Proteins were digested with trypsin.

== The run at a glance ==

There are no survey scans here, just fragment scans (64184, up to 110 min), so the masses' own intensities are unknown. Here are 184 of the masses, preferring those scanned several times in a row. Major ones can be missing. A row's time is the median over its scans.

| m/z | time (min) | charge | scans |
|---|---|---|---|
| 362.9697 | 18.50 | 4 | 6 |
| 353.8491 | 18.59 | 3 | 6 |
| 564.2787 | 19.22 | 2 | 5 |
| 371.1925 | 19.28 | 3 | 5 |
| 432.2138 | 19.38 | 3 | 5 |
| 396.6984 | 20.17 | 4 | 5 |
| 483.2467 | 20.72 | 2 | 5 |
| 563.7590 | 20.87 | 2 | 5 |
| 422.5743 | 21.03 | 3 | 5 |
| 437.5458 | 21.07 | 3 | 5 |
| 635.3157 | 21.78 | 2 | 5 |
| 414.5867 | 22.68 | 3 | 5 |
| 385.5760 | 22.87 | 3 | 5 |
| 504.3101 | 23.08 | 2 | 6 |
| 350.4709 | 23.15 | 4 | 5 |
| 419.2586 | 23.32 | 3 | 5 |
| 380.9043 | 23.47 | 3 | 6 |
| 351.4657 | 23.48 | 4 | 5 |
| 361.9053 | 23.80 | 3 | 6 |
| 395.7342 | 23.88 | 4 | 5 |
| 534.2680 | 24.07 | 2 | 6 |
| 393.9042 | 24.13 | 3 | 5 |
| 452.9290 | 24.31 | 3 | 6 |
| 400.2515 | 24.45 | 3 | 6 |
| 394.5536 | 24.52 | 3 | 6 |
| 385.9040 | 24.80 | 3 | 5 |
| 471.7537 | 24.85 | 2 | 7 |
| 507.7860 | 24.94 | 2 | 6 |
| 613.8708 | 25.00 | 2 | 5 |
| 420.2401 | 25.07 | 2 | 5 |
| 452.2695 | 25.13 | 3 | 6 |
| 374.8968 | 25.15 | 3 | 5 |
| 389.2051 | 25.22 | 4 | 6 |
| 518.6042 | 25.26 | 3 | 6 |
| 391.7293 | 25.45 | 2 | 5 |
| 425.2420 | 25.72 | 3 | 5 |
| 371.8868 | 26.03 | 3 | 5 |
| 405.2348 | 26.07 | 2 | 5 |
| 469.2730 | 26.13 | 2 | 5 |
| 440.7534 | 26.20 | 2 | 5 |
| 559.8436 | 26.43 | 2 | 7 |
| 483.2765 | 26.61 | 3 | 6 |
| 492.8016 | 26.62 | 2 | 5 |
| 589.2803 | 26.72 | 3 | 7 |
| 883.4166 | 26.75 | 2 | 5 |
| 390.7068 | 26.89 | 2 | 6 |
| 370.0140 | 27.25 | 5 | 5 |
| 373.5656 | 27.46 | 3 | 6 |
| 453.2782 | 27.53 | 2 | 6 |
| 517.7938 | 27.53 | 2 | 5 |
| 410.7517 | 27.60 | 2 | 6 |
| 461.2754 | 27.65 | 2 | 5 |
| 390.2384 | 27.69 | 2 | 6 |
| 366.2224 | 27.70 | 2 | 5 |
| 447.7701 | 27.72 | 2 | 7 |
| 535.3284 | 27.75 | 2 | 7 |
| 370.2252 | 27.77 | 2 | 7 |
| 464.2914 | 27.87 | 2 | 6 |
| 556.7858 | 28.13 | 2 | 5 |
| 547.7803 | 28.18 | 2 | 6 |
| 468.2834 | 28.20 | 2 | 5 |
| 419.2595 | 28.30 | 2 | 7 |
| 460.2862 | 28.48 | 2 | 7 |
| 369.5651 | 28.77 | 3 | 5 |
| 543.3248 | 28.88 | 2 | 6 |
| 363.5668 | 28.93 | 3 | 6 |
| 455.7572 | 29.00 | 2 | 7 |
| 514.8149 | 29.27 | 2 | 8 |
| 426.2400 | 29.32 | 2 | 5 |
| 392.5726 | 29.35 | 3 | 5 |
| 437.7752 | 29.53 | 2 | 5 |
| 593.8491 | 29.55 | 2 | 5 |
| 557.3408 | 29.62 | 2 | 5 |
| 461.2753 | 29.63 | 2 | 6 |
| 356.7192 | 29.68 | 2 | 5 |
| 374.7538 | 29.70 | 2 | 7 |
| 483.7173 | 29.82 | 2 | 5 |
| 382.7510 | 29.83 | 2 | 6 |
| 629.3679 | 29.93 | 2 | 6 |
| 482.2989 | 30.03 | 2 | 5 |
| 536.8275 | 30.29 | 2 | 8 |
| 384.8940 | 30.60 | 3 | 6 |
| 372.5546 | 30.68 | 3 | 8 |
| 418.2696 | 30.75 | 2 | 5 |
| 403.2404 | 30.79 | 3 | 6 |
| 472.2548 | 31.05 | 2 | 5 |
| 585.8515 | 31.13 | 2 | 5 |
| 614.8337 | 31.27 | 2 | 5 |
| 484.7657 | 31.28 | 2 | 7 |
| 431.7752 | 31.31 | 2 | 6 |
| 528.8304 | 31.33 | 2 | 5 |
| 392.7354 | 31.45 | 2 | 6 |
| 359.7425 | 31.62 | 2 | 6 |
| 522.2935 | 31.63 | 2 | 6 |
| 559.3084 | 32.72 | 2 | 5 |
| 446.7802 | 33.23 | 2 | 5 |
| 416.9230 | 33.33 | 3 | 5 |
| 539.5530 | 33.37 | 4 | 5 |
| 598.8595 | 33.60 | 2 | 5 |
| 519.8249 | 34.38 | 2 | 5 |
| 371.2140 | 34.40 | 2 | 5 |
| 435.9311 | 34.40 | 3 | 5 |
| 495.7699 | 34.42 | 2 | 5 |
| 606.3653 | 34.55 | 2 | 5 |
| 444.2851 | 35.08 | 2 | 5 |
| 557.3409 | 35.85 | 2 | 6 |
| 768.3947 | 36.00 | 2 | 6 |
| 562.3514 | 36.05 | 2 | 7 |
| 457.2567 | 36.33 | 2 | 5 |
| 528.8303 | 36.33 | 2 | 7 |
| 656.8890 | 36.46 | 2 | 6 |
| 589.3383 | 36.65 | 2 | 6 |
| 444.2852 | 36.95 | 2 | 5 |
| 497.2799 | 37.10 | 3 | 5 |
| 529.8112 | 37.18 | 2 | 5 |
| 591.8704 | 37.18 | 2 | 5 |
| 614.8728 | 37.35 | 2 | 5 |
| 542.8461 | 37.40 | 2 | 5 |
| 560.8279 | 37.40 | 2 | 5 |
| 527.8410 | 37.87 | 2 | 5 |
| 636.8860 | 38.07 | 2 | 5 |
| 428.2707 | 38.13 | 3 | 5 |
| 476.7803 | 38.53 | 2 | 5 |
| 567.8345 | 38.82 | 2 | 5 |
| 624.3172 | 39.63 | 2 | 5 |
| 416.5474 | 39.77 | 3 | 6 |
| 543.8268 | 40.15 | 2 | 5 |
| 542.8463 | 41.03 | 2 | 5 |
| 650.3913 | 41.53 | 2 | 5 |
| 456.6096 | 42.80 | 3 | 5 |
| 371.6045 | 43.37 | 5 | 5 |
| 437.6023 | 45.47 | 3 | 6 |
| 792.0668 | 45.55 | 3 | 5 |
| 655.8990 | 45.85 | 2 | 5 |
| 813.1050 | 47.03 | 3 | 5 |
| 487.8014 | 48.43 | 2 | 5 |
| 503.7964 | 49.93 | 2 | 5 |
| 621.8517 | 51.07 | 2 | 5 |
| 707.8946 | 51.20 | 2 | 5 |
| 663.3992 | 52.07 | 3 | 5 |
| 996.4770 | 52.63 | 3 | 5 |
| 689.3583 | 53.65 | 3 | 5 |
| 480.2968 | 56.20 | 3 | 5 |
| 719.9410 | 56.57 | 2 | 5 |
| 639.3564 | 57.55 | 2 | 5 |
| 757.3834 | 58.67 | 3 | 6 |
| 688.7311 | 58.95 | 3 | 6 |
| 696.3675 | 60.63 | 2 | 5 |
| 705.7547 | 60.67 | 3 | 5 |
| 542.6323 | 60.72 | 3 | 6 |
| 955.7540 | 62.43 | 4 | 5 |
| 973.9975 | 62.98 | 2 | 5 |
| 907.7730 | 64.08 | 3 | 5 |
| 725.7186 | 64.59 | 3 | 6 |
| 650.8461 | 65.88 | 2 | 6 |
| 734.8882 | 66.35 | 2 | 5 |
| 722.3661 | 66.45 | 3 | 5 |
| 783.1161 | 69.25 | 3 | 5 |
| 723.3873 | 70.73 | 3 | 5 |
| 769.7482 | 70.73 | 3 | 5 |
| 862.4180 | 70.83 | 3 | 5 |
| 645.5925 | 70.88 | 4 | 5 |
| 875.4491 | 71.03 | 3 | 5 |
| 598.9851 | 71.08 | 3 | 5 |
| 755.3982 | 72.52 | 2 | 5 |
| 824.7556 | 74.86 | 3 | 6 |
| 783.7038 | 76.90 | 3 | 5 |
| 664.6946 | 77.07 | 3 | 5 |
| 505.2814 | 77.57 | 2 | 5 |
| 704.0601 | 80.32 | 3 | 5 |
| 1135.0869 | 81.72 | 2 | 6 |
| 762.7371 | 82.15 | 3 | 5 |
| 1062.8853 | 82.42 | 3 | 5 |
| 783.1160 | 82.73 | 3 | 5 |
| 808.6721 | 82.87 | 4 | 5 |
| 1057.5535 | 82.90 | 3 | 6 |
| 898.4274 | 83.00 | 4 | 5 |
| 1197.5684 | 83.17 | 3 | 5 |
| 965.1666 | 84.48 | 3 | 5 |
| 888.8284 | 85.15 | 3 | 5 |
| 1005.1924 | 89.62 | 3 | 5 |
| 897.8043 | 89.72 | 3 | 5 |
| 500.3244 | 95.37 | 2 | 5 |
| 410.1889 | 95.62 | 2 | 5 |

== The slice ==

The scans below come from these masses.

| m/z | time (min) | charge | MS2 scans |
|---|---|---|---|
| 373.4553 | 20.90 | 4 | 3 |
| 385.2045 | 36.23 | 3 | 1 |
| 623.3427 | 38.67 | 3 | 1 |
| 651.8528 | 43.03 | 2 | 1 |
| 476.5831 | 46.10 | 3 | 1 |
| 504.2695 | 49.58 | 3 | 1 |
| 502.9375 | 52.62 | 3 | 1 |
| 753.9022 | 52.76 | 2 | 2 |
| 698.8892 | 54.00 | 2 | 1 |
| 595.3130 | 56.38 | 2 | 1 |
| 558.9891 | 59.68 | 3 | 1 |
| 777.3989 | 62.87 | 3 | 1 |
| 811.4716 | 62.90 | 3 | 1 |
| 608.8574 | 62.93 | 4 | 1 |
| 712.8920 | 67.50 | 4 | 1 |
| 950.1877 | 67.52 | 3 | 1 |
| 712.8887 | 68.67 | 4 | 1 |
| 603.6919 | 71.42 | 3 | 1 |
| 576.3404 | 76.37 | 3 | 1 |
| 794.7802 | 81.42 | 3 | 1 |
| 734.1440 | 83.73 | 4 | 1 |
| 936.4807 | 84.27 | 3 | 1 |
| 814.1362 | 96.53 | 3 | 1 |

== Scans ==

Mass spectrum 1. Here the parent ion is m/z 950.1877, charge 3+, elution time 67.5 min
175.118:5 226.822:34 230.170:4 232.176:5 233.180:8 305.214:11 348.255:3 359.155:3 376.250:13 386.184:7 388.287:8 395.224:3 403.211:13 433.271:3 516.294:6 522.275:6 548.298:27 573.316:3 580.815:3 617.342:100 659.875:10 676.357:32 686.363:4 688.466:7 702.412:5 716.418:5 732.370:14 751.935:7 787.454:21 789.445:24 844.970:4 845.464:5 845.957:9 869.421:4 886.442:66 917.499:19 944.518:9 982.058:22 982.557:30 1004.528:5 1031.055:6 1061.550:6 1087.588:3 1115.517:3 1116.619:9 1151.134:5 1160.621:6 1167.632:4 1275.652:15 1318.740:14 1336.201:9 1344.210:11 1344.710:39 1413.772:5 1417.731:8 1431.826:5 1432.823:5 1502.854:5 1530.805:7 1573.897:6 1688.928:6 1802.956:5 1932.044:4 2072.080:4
Proposed peptide: (tmtpro)-AGDQIQSGVDAAIK(tmtpro)PGN(deam)TLPMR
Probability correct: 99%
Labelled peaks: y1 at 175.118; intact tag at 305.214; a1 at 348.255; internal SGVD at 359.155; b1 at 376.250; y3-NH3 at 386.184; y3 at 403.211; b2 at 433.271; y4 at 516.294; b3 at 548.298; y5 at 617.342; y9++ at 659.875; b4 at 676.357; internal AAIK(tmtpro) at 688.466; internal K(tmtpro)PGN(deam) at 702.412; y10++ at 716.418; y6 at 732.370; y11++ at 751.935; y12++ at 787.454; b5 at 789.445; y13++ at 844.970; y8-NH3 at 869.421; y8 at 886.442; b6 at 917.499; prec-NH3+++ at 944.518; b14++ at 982.058; b14++ M+1 at 982.557; b7 at 1004.528; b8 at 1061.550; y19++ at 1151.134; b9 at 1160.621; b10 at 1275.652; y9 at 1318.740; b12 at 1417.731; y10 at 1431.826; y10 M+1 at 1432.823; y11 at 1502.854; b13 at 1530.805; y12 at 1573.897; y13 at 1688.928; y16 at 1932.044

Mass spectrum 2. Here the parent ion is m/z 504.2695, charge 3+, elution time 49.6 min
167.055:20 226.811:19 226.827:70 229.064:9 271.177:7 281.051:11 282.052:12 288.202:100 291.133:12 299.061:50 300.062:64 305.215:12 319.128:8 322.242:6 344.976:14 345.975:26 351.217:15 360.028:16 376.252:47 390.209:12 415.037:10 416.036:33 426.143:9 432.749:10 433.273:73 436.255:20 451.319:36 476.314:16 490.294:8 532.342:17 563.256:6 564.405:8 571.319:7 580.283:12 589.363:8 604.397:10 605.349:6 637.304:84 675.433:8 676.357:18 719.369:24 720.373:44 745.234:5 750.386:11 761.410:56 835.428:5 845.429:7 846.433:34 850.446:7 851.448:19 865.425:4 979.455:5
Proposed peptide: (tmtpro)-QVGGDIGW(kyn)QSR
Probability correct: 90%
Labelled peaks: intact tag at 305.215; y3 at 390.209; b1 at 433.273; b2 at 532.342; y4-NH3 at 563.256; y4 at 580.283; b3 at 589.363; y5 at 637.304; y6 at 750.386; b5 at 761.410; y9 at 979.455

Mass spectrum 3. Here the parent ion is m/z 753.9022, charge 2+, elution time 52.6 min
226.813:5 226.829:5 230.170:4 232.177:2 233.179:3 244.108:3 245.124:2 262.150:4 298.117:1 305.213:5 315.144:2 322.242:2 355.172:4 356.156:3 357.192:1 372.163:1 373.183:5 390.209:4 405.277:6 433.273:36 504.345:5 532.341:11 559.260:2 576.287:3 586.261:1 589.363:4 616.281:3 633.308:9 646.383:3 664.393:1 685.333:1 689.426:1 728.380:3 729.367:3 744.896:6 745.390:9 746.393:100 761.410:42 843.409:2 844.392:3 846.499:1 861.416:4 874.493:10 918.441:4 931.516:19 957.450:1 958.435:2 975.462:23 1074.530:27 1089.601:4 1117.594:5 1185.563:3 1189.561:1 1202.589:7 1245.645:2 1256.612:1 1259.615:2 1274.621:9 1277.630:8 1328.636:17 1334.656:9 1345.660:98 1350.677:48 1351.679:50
Against scan 2, this peptide measures about 4.00 Da lighter. The peaks in common include that scan's b1, b2, b3, b5 and y3. Moved by the same mass: that scan's y4 to 576.287, y5 to 633.308, y6 to 746.393, y9 to 975.462.
Proposed peptide: (tmtpro)-QVGGDIGWQSR
Probability correct: 99%
Labelled peaks: internal GW at 244.108; y2-NH3 at 245.124; y2 at 262.150; intact tag at 305.213; internal WQ at 315.144; internal IGW at 357.192; internal GWQ at 372.163; y3-NH3 at 373.183; y3 at 390.209; a1 at 405.277; b1 at 433.273; a2 at 504.345; b2 at 532.341; y4-NH3 at 559.260; y4 at 576.287; b3 at 589.363; y5-NH3 at 616.281; y5 at 633.308; b4 at 646.383; y6-H2O at 728.380; y6-NH3 at 729.367; prec-H2O++ at 744.896; prec-NH3++ at 745.390; y6 at 746.393; b5 at 761.410; y7-H2O at 843.409; y7-NH3 at 844.392; a6 at 846.499; y7 at 861.416; b6 at 874.493; y8 at 918.441; b7 at 931.516; y9-H2O at 957.450; y9-NH3 at 958.435; y9 at 975.462; y10 at 1074.530; a8 at 1089.601; b8 at 1117.594; b9 at 1245.645

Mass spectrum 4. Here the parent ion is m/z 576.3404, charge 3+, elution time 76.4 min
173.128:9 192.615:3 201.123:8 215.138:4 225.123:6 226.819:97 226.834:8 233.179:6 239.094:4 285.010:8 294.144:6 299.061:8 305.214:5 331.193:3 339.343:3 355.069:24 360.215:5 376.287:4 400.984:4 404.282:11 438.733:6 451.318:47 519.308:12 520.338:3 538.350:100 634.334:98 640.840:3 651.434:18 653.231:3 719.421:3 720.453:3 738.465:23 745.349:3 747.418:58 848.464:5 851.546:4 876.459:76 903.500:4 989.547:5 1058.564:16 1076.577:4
Proposed peptide: (tmtpro)-VDDIELSLSK(tmtpro)
Probability correct: 99%
Labelled peaks: internal LS-CO at 173.128; internal LS at 201.123; intact tag at 305.214; a1 at 376.287; b1 at 404.282; y1 at 451.318; b2 at 519.308; y2-H2O at 520.338; y2 at 538.350; b3 at 634.334; y3 at 651.434; a4 at 719.421; y4-H2O at 720.453; y4 at 738.465; b4 at 747.418; a5 at 848.464; y5 at 851.546; b5 at 876.459; b6 at 989.547; b7-H2O at 1058.564; b7 at 1076.577

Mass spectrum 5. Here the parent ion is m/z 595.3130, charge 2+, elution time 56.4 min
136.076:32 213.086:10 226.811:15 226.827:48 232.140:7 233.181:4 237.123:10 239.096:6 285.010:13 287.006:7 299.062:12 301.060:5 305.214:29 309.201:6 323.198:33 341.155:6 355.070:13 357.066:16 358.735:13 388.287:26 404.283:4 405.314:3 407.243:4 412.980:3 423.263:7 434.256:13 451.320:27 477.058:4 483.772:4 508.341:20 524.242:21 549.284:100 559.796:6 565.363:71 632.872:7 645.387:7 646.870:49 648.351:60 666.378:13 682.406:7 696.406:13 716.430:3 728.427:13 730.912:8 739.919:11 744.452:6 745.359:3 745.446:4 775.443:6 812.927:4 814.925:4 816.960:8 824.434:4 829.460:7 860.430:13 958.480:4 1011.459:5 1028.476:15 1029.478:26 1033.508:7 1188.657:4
Proposed peptide: no confident match

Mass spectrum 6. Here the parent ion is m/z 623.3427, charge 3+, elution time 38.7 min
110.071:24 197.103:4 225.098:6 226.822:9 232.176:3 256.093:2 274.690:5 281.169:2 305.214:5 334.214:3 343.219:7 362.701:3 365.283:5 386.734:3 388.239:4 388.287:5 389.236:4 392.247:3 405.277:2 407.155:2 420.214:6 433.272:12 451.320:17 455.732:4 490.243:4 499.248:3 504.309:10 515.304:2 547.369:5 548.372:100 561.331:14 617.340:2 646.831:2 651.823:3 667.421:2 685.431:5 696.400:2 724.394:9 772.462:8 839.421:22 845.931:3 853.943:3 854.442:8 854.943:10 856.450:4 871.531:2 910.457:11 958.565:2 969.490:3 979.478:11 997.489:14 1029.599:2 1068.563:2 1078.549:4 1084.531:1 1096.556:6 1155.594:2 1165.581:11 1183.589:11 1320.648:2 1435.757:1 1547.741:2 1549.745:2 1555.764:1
Proposed peptide: (tmtpro)-QAGYDASVSHPK(tmtpro)
Probability correct: 99%
Labelled peaks: Imm-H at 110.071; internal SH-CO at 197.103; internal SH at 225.098; y2++ at 274.690; intact tag at 305.214; y3++ at 343.219; y4++ at 386.734; a1 at 405.277; internal AGYD at 407.155; b1 at 433.272; y1 at 451.320; b2 at 504.309; y7++ at 515.304; y2 at 548.372; b3 at 561.331; prec-H2O+++ at 617.340; b10-H2O++ at 651.823; y3-H2O at 667.421; y3 at 685.431; a4 at 696.400; b4 at 724.394; y4 at 772.462; b5 at 839.421; y5 at 871.531; b6 at 910.457; y6 at 958.565; a7 at 969.490; b7-H2O at 979.478; b7 at 997.489; y7 at 1029.599; a8 at 1068.563; b8-H2O at 1078.549; b8 at 1096.556; a9 at 1155.594; b9-H2O at 1165.581; b9 at 1183.589; b10 at 1320.648; y11 at 1435.757

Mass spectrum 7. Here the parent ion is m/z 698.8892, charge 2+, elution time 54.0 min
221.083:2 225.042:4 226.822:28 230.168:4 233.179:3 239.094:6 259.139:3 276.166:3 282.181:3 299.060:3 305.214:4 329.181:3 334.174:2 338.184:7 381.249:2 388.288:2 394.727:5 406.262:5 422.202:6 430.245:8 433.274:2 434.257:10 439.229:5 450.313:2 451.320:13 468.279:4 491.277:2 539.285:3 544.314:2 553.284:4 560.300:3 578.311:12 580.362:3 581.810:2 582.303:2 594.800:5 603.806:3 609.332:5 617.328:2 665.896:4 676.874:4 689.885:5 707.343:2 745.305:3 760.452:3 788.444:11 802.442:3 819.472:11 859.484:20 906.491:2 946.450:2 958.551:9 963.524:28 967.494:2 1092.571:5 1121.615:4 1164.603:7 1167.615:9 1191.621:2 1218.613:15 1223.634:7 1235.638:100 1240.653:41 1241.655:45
Proposed peptide: (tmtpro)-EGSPIAVYTR
Probability correct: 99%
Labelled peaks: y2-NH3 at 259.139; y2 at 276.166; internal PIA at 282.181; intact tag at 305.214; internal AVY at 334.174; internal PIAV at 381.249; a1 at 406.262; y3-NH3 at 422.202; b1 at 434.257; y3 at 439.229; b2 at 491.277; internal PIAVY at 544.314; b3-H2O at 560.300; b3 at 578.311; y5 at 609.332; prec-H2O++ at 689.885; a5 at 760.452; b5 at 788.444; y7-NH3 at 802.442; y7 at 819.472; b6 at 859.484; b7 at 958.551; y9 at 963.524; b8 at 1121.615

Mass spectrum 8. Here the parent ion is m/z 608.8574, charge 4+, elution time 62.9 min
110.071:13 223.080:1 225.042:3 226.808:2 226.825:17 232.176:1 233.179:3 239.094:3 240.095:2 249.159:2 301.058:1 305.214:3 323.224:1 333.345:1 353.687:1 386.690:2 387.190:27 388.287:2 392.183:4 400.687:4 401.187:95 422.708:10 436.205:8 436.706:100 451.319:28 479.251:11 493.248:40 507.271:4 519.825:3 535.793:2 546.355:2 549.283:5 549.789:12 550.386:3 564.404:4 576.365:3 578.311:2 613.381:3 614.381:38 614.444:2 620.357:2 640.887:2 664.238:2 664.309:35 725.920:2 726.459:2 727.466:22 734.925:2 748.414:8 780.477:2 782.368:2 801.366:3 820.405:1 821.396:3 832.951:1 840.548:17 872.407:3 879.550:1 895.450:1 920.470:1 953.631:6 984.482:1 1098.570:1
Proposed peptide: (tmtpro)-EK(tmtpro)ATLETSLDGEVK(tmtpro)
Probability correct: 90%
Labelled peaks: intact tag at 305.214; y1 at 451.319; b4++ at 519.825; y2 at 550.386; b5++ at 576.365; b6++ at 640.887; b8-H2O++ at 725.920; b8++ at 734.925; y11++ at 748.414
Further peaks fit a co-eluting peptide: (tmtpro)-EDDHAILIYK(tmtpro), charge 3, m/z 609.01; its peaks: b2 at 549.283; y2 at 614.381; b3 at 664.309; y3 at 727.466; b4 at 801.366; y4 at 840.548; b5 at 872.407; y5 at 953.631; b7 at 1098.570

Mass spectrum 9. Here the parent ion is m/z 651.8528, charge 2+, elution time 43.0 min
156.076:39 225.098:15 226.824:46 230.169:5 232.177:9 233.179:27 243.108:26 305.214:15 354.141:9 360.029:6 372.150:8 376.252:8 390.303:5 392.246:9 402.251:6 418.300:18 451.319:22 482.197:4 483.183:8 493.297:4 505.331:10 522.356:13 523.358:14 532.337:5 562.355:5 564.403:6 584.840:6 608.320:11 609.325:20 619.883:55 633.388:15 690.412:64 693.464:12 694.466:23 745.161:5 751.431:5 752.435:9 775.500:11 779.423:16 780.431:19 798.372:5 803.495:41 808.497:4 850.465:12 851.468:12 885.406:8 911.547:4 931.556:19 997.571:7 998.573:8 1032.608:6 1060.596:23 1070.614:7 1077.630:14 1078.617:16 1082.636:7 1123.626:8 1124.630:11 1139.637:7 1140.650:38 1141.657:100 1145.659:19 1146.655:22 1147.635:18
Proposed peptide: (tmtpro)-ISGAGIQESH
Probability correct: 99%
Labelled peaks: y1 at 156.076; y2-H2O at 225.098; y2 at 243.108; intact tag at 305.214; y3-H2O at 354.141; y3 at 372.150; a1 at 390.303; b1 at 418.300; y4-H2O at 482.197; y4-NH3 at 483.183; b2 at 505.331; b3 at 562.355; b4 at 633.388; b5 at 690.412; a6 at 775.500; y8 at 798.372; b6 at 803.495; y9 at 885.406; b7 at 931.556; a8 at 1032.608; b8 at 1060.596; b9 at 1147.635

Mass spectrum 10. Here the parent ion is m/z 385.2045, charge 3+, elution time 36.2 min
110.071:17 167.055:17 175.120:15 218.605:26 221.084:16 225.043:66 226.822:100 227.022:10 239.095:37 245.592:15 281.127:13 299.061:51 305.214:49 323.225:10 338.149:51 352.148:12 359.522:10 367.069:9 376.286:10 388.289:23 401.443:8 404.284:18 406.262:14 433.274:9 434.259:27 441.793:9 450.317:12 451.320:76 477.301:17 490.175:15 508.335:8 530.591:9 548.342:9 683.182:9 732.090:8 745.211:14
Proposed peptide: no reliable match

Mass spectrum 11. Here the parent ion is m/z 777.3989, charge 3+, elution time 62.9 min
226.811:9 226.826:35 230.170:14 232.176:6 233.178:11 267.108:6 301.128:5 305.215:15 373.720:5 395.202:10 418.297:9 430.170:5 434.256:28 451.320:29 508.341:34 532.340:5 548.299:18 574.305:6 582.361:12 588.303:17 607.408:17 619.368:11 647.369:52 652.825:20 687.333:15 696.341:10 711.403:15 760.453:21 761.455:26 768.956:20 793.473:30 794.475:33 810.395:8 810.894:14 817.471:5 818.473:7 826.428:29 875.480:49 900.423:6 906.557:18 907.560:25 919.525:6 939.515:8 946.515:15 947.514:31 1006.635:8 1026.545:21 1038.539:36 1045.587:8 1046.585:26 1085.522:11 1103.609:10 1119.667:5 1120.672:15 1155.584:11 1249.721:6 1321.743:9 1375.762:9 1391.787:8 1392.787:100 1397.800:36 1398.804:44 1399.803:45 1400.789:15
Proposed peptide: (tmtpro)-LNDVEYHESIDEMK(tmtpro)
Probability correct: 99%
Labelled peaks: intact tag at 305.215; b1 at 418.297; internal EYH at 430.170; y1 at 451.320; b2 at 532.340; y2 at 582.361; b7++ at 588.303; a3 at 619.368; b3 at 647.369; b8++ at 652.825; b9-H2O++ at 687.333; b9++ at 696.341; y3 at 711.403; b11++ at 810.395; b11++ M+1 at 810.894; y4 at 826.428; b5 at 875.480; y5 at 939.515; y6 at 1026.545; b6 at 1038.539; y7 at 1155.584
Further peaks fit a co-eluting peptide: (tmtpro)-ENVLGEVGK(tmtpro), charge 2, m/z 776.96; its peaks: y2 at 508.341; b2 at 548.299; y3 at 607.408; b4 at 760.453; y5 at 793.473; b5 at 817.471; y6 at 906.557; b6 at 946.515; b7 at 1045.587; y8 at 1119.667

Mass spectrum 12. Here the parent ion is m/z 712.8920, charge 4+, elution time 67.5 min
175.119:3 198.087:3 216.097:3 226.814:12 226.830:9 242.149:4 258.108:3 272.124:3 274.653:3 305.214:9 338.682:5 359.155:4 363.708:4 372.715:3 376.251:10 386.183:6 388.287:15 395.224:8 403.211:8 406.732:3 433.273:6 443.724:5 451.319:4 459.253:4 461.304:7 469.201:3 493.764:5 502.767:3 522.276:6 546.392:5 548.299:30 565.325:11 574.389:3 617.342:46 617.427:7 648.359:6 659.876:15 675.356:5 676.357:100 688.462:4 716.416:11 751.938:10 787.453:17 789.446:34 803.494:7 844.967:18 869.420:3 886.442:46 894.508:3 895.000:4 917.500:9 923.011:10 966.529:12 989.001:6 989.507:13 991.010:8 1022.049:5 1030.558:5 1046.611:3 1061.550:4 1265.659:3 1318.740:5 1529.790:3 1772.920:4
Same neutral mass as scan 1, at another charge and at about the same time. Recurring here: that scan's y5, y8, y9, y9++, y10++, y11++, y12++ and y13++.
Proposed peptide: (tmtpro)-AGDQIQSGVDAAIK(tmtpro)PGN(deam)TLPMR
Probability correct: 98%
Labelled peaks: y1 at 175.119; internal QS-H2O at 198.087; internal QS at 216.097; internal QI at 242.149; internal DAA at 258.108; internal GVD at 272.124; intact tag at 305.214; internal SGVD at 359.155; b1 at 376.251; y3-NH3 at 386.183; y3 at 403.211; b2 at 433.273; y8++ at 443.724; internal IK(tmtpro) at 546.392; b3 at 548.299; y5 at 617.342; internal AIK(tmtpro) at 617.427; a4 at 648.359; y9++ at 659.876; b4 at 676.357; internal AAIK(tmtpro) at 688.462; y10++ at 716.416; y11++ at 751.938; y12++ at 787.453; b5 at 789.446; y13++ at 844.967; y8-NH3 at 869.420; y8 at 886.442; y14++ at 894.508; b6 at 917.500; y15++ at 923.011; y16++ at 966.529; y17-NH3++ at 1022.049; y17++ at 1030.558; b8 at 1061.550; y9 at 1318.740

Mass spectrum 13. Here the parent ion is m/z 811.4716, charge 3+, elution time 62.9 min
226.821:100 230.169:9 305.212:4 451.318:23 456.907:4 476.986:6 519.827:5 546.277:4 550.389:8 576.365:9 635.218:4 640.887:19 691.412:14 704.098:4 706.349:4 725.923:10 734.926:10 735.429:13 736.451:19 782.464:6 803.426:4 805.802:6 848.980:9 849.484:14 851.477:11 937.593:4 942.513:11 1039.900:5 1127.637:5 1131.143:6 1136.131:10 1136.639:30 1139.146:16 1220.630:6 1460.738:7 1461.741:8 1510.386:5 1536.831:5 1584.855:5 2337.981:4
The same neutral mass as scan 8, at another charge and at about the same time. The peaks in common include scan 8's b4++, b5++, b6++, b8++, y1 and y2.
Proposed peptide: (tmtpro)-EK(tmtpro)ATLETSLDGEVK(tmtpro)
Probability correct: 99%
Labelled peaks: intact tag at 305.212; y1 at 451.318; b4++ at 519.827; y2 at 550.389; b5++ at 576.365; b6++ at 640.887; b7++ at 691.412; b8-H2O++ at 725.923; b8++ at 734.926; b8++ M+1 at 735.429; y4 at 736.451; b9-H2O++ at 782.464; prec-NH3+++ at 805.802; b10++ at 848.980; b10++ M+1 at 849.484; y5 at 851.477; b3 at 937.593

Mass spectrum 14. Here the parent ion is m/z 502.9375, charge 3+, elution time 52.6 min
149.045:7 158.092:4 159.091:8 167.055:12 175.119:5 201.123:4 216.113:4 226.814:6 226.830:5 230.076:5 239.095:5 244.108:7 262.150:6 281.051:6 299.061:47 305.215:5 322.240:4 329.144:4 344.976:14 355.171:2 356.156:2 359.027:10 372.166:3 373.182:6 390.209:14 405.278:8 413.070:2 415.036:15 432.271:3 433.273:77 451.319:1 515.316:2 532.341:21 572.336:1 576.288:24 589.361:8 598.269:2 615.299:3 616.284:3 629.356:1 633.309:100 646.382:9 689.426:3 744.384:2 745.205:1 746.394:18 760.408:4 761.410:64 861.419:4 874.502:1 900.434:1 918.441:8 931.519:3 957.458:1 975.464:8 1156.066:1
The same neutral mass as scan 3, in a different charge state and at about the same time. Recurring here: scan 3's y2, y3, y4, y5, y6, y7, y8 and y9.
Proposed peptide: (tmtpro)-QVGGDIGWQSR
Probability correct: 99%
Labelled peaks: y1-NH3 at 158.092; Imm-W at 159.091; y1 at 175.119; internal GW-CO at 216.113; internal GGD at 230.076; internal GW at 244.108; y2 at 262.150; intact tag at 305.215; internal VGGD at 329.144; internal GWQ at 372.166; y3-NH3 at 373.182; y3 at 390.209; a1 at 405.278; b1 at 433.273; b2-NH3 at 515.316; b2 at 532.341; b3-NH3 at 572.336; y4 at 576.288; b3 at 589.361; y5-H2O at 615.299; y5-NH3 at 616.284; b4-NH3 at 629.356; y5 at 633.309; b4 at 646.382; b5-NH3 at 744.384; y6 at 746.394; b5 at 761.410; y7 at 861.419; b6 at 874.502; y8-H2O at 900.434; y8 at 918.441; b7 at 931.519; y9-H2O at 957.458; y9 at 975.464

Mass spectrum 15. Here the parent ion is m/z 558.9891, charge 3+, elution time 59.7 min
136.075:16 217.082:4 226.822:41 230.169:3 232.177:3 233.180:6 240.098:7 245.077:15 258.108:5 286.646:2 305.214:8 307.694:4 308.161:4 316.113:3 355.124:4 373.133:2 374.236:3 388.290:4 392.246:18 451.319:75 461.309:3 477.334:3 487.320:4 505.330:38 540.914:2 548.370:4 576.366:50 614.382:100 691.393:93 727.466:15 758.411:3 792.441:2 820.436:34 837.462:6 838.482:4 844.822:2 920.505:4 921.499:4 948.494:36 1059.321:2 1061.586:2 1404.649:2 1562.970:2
Proposed peptide: (tmtpro)-SLADEQIYK(tmtpro)
Probability correct: 99%
Labelled peaks: Imm-Y at 136.075; internal DE-CO at 217.082; internal EQ-H2O at 240.098; internal DE at 245.077; internal EQ at 258.108; intact tag at 305.214; y2++ at 307.694; internal ADE at 316.113; internal DEQ-H2O at 355.124; internal DEQ at 373.133; b1 at 392.246; y1 at 451.319; a2 at 477.334; b2-H2O at 487.320; b2 at 505.330; a3 at 548.370; b3 at 576.366; y2 at 614.382; b4 at 691.393; y3 at 727.466; a5 at 792.441; b5 at 820.436; a6 at 920.505; b6 at 948.494; b7 at 1061.586

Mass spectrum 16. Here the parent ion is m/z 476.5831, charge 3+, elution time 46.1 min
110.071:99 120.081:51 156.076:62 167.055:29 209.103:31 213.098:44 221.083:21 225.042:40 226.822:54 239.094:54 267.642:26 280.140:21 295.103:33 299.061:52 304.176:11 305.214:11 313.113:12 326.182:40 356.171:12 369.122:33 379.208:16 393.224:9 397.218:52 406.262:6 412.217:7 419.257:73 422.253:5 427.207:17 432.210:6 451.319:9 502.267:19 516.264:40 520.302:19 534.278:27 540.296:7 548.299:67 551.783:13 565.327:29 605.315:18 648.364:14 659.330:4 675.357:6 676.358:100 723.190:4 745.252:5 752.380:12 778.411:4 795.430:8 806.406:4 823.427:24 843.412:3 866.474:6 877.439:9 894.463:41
Proposed peptide: (tmtpro)-NEQFAHALGH
Probability correct: 99%
Labelled peaks: Imm-H at 110.071; Imm-F at 120.081; y1 at 156.076; internal AH at 209.103; y2 at 213.098; y5++ at 267.642; internal AHA at 280.140; intact tag at 305.214; y3 at 326.182; internal FAH at 356.171; y4-H2O at 379.208; internal AHAL at 393.224; y4 at 397.218; b1 at 419.257; internal FAHA at 427.207; y8-NH3++ at 432.210; b6++ at 516.264; a2 at 520.302; y5 at 534.278; b2 at 548.299; b7++ at 551.783; y6 at 605.315; a3 at 648.364; b3-NH3 at 659.330; b3 at 676.358; y7 at 752.380; a4 at 795.430; b4-NH3 at 806.406; b4 at 823.427; a5 at 866.474; b5-NH3 at 877.439; b5 at 894.463

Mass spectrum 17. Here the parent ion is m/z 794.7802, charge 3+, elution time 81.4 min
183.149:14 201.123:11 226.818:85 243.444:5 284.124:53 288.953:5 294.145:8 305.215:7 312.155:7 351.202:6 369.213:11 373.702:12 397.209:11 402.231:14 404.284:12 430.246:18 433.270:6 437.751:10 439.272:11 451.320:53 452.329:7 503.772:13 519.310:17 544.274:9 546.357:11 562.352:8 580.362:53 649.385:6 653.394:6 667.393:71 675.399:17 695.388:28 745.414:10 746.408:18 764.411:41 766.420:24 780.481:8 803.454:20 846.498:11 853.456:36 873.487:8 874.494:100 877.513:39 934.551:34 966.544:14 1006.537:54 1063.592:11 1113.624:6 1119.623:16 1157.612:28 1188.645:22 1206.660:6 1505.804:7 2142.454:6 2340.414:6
Proposed peptide: (tmtpro)-VN(deam)GSTIEISLEGPISEK(tmtpro)
Probability correct: 99%
Labelled peaks: internal EGP at 284.124; intact tag at 305.215; internal LEGP at 397.209; b1 at 404.284; y5++ at 439.272; y1 at 451.320; b2 at 519.310; y2-H2O at 562.352; y2 at 580.362; y3-H2O at 649.385; y3 at 667.393; b5-H2O at 746.408; b5 at 764.411; y4 at 780.481; y6 at 934.551; b7 at 1006.537; y7 at 1063.592; b8 at 1119.623; b9-H2O at 1188.645; b9 at 1206.660; b12 at 1505.804

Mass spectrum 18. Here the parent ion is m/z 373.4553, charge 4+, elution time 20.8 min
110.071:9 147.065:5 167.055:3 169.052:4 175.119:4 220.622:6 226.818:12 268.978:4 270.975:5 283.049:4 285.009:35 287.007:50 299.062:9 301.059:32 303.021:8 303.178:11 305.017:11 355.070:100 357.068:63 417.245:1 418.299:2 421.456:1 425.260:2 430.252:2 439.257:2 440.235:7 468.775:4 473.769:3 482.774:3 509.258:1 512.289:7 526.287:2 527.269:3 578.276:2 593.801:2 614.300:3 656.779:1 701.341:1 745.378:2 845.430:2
Proposed peptide: (tmtpro)-LRDTSSSHQR
Probability correct: 90%
Labelled peaks: Imm-H at 110.071; y1 at 175.119; y3++ at 220.622; y2 at 303.178; b1 at 418.299; b5-H2O++ at 430.252; b5++ at 439.257; y3 at 440.235; b6-H2O++ at 473.769; b6++ at 482.774; y4-H2O at 509.258; b7++ at 526.287; y4 at 527.269; y5 at 614.300

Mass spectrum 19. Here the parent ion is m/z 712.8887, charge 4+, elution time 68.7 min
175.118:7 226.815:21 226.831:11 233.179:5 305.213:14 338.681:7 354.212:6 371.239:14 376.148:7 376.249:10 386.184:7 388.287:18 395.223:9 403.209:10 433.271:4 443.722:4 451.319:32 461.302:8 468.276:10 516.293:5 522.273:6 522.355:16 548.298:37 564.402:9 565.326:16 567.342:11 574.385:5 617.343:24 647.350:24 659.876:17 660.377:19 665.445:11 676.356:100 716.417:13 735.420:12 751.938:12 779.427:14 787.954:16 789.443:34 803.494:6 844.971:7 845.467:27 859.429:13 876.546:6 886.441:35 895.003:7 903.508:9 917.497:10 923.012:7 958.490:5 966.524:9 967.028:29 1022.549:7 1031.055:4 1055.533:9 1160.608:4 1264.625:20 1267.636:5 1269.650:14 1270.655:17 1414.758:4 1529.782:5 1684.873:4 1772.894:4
The same precursor as scan 12. Recurring here: that scan's y8, y8++, y9++, y10++, y11++, y13++, y15++ and y16++.
Proposed peptide: (tmtpro)-AGDQIQSGVDAAIK(tmtpro)PGN(deam)TLPMR
Probability correct: 95%
Labelled peaks: y1 at 175.118; intact tag at 305.213; b1 at 376.249; y3-NH3 at 386.184; y3 at 403.209; b2 at 433.271; y8++ at 443.722; y4 at 516.293; b3 at 548.298; y5 at 617.343; y9++ at 659.876; y9++ M+1 at 660.377; b4 at 676.356; y10++ at 716.417; y11++ at 751.938; b5 at 789.443; y13++ at 844.971; y8 at 886.441; b6 at 917.497; y15++ at 923.012; y16++ at 966.524; b9 at 1160.608

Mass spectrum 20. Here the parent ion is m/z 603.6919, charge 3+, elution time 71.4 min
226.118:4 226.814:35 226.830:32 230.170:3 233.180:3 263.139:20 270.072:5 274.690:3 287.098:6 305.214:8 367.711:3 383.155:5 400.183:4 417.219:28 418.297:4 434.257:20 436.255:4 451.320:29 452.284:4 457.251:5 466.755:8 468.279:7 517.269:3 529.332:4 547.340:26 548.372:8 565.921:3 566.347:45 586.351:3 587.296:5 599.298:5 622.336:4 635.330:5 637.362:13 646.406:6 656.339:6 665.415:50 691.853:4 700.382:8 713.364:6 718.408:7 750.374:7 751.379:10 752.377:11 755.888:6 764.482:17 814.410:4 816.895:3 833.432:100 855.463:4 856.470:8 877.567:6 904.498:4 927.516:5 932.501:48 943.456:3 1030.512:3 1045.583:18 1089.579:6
Proposed peptide: (tmtpro)-ELGNDVLVVDK(tmtpro)
Probability correct: 99%
Labelled peaks: internal GND at 287.098; intact tag at 305.214; internal LGND at 400.183; b1 at 434.257; y1 at 451.320; b2-H2O at 529.332; b2 at 547.340; y2 at 566.347; b3-H2O at 586.351; y3 at 665.415; b4 at 718.408; y4 at 764.482; b5 at 833.432; y5 at 877.567; b6 at 932.501; b7 at 1045.583

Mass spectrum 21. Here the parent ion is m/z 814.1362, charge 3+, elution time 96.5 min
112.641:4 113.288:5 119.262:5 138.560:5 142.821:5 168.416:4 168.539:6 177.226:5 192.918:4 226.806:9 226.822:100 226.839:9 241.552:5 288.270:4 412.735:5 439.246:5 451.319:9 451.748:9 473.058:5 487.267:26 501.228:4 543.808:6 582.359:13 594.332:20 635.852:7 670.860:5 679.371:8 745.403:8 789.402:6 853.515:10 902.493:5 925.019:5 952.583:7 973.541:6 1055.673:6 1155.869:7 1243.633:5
Proposed peptide: (tmtpro)-DGPSAGIALTTSIVSAIMK(tmtpro)
Probability correct: 90%
Labelled peaks: y1 at 451.319; y2 at 582.359; b6 at 789.402; y5 at 853.515; b7 at 902.493; y6 at 952.583; b8 at 973.541

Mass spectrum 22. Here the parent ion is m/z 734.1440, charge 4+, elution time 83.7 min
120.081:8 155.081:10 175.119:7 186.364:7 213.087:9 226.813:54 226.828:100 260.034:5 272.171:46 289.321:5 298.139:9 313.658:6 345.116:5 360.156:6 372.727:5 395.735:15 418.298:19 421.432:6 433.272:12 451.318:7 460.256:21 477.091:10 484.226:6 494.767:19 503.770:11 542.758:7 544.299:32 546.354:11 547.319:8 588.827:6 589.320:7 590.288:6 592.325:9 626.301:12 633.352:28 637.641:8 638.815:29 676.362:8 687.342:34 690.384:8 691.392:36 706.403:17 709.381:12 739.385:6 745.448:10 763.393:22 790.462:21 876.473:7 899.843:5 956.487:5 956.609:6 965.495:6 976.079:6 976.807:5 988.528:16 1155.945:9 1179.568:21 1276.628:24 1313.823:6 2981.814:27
Proposed peptide: (tmtpro)-TGEVVESVAILTGPPPEDVLAAGHDR
Probability correct: 90%
Labelled peaks: y1 at 175.119; y4 at 484.226; y11++ at 590.288; b3 at 592.325; y6 at 626.301; y12++ at 638.815; y13++ at 687.342; b4 at 691.392; y7 at 739.385; b5 at 790.462; b7-H2O at 988.528; y11 at 1179.568; y12 at 1276.628

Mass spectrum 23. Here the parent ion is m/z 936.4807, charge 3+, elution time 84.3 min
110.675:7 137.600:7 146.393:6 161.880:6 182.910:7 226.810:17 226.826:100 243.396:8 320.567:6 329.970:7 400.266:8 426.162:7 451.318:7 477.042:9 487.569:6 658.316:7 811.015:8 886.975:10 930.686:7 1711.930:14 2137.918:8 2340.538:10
Proposed peptide: no reliable match

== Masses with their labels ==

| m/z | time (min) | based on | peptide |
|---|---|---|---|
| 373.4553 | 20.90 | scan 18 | (tmtpro)-LRDTSSSHQR |
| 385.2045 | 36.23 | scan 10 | unassigned |
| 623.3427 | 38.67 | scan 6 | (tmtpro)-QAGYDASVSHPK(tmtpro) |
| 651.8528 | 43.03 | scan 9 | (tmtpro)-ISGAGIQESH |
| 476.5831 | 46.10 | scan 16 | (tmtpro)-NEQFAHALGH |
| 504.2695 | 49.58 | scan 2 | (tmtpro)-QVGGDIGW(kyn)QSR |
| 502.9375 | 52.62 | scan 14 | (tmtpro)-QVGGDIGWQSR |
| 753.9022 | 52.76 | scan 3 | (tmtpro)-QVGGDIGWQSR |
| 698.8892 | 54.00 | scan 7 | (tmtpro)-EGSPIAVYTR |
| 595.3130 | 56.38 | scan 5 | unassigned |
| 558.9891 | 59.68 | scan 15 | (tmtpro)-SLADEQIYK(tmtpro) |
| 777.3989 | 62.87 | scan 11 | (tmtpro)-LNDVEYHESIDEMK(tmtpro) |
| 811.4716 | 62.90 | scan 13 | (tmtpro)-EK(tmtpro)ATLETSLDGEVK(tmtpro) |
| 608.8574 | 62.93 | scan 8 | (tmtpro)-EK(tmtpro)ATLETSLDGEVK(tmtpro) |
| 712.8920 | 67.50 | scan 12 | (tmtpro)-AGDQIQSGVDAAIK(tmtpro)PGN(deam)TLPMR |
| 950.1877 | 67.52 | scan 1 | (tmtpro)-AGDQIQSGVDAAIK(tmtpro)PGN(deam)TLPMR |
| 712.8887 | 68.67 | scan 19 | (tmtpro)-AGDQIQSGVDAAIK(tmtpro)PGN(deam)TLPMR |
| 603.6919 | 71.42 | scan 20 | (tmtpro)-ELGNDVLVVDK(tmtpro) |
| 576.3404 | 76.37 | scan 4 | (tmtpro)-VDDIELSLSK(tmtpro) |
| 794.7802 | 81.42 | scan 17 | (tmtpro)-VN(deam)GSTIEISLEGPISEK(tmtpro) |
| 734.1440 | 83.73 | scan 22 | (tmtpro)-TGEVVESVAILTGPPPEDVLAAGHDR |
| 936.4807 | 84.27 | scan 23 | unassigned |
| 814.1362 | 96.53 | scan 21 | (tmtpro)-DGPSAGIALTTSIVSAIMK(tmtpro) |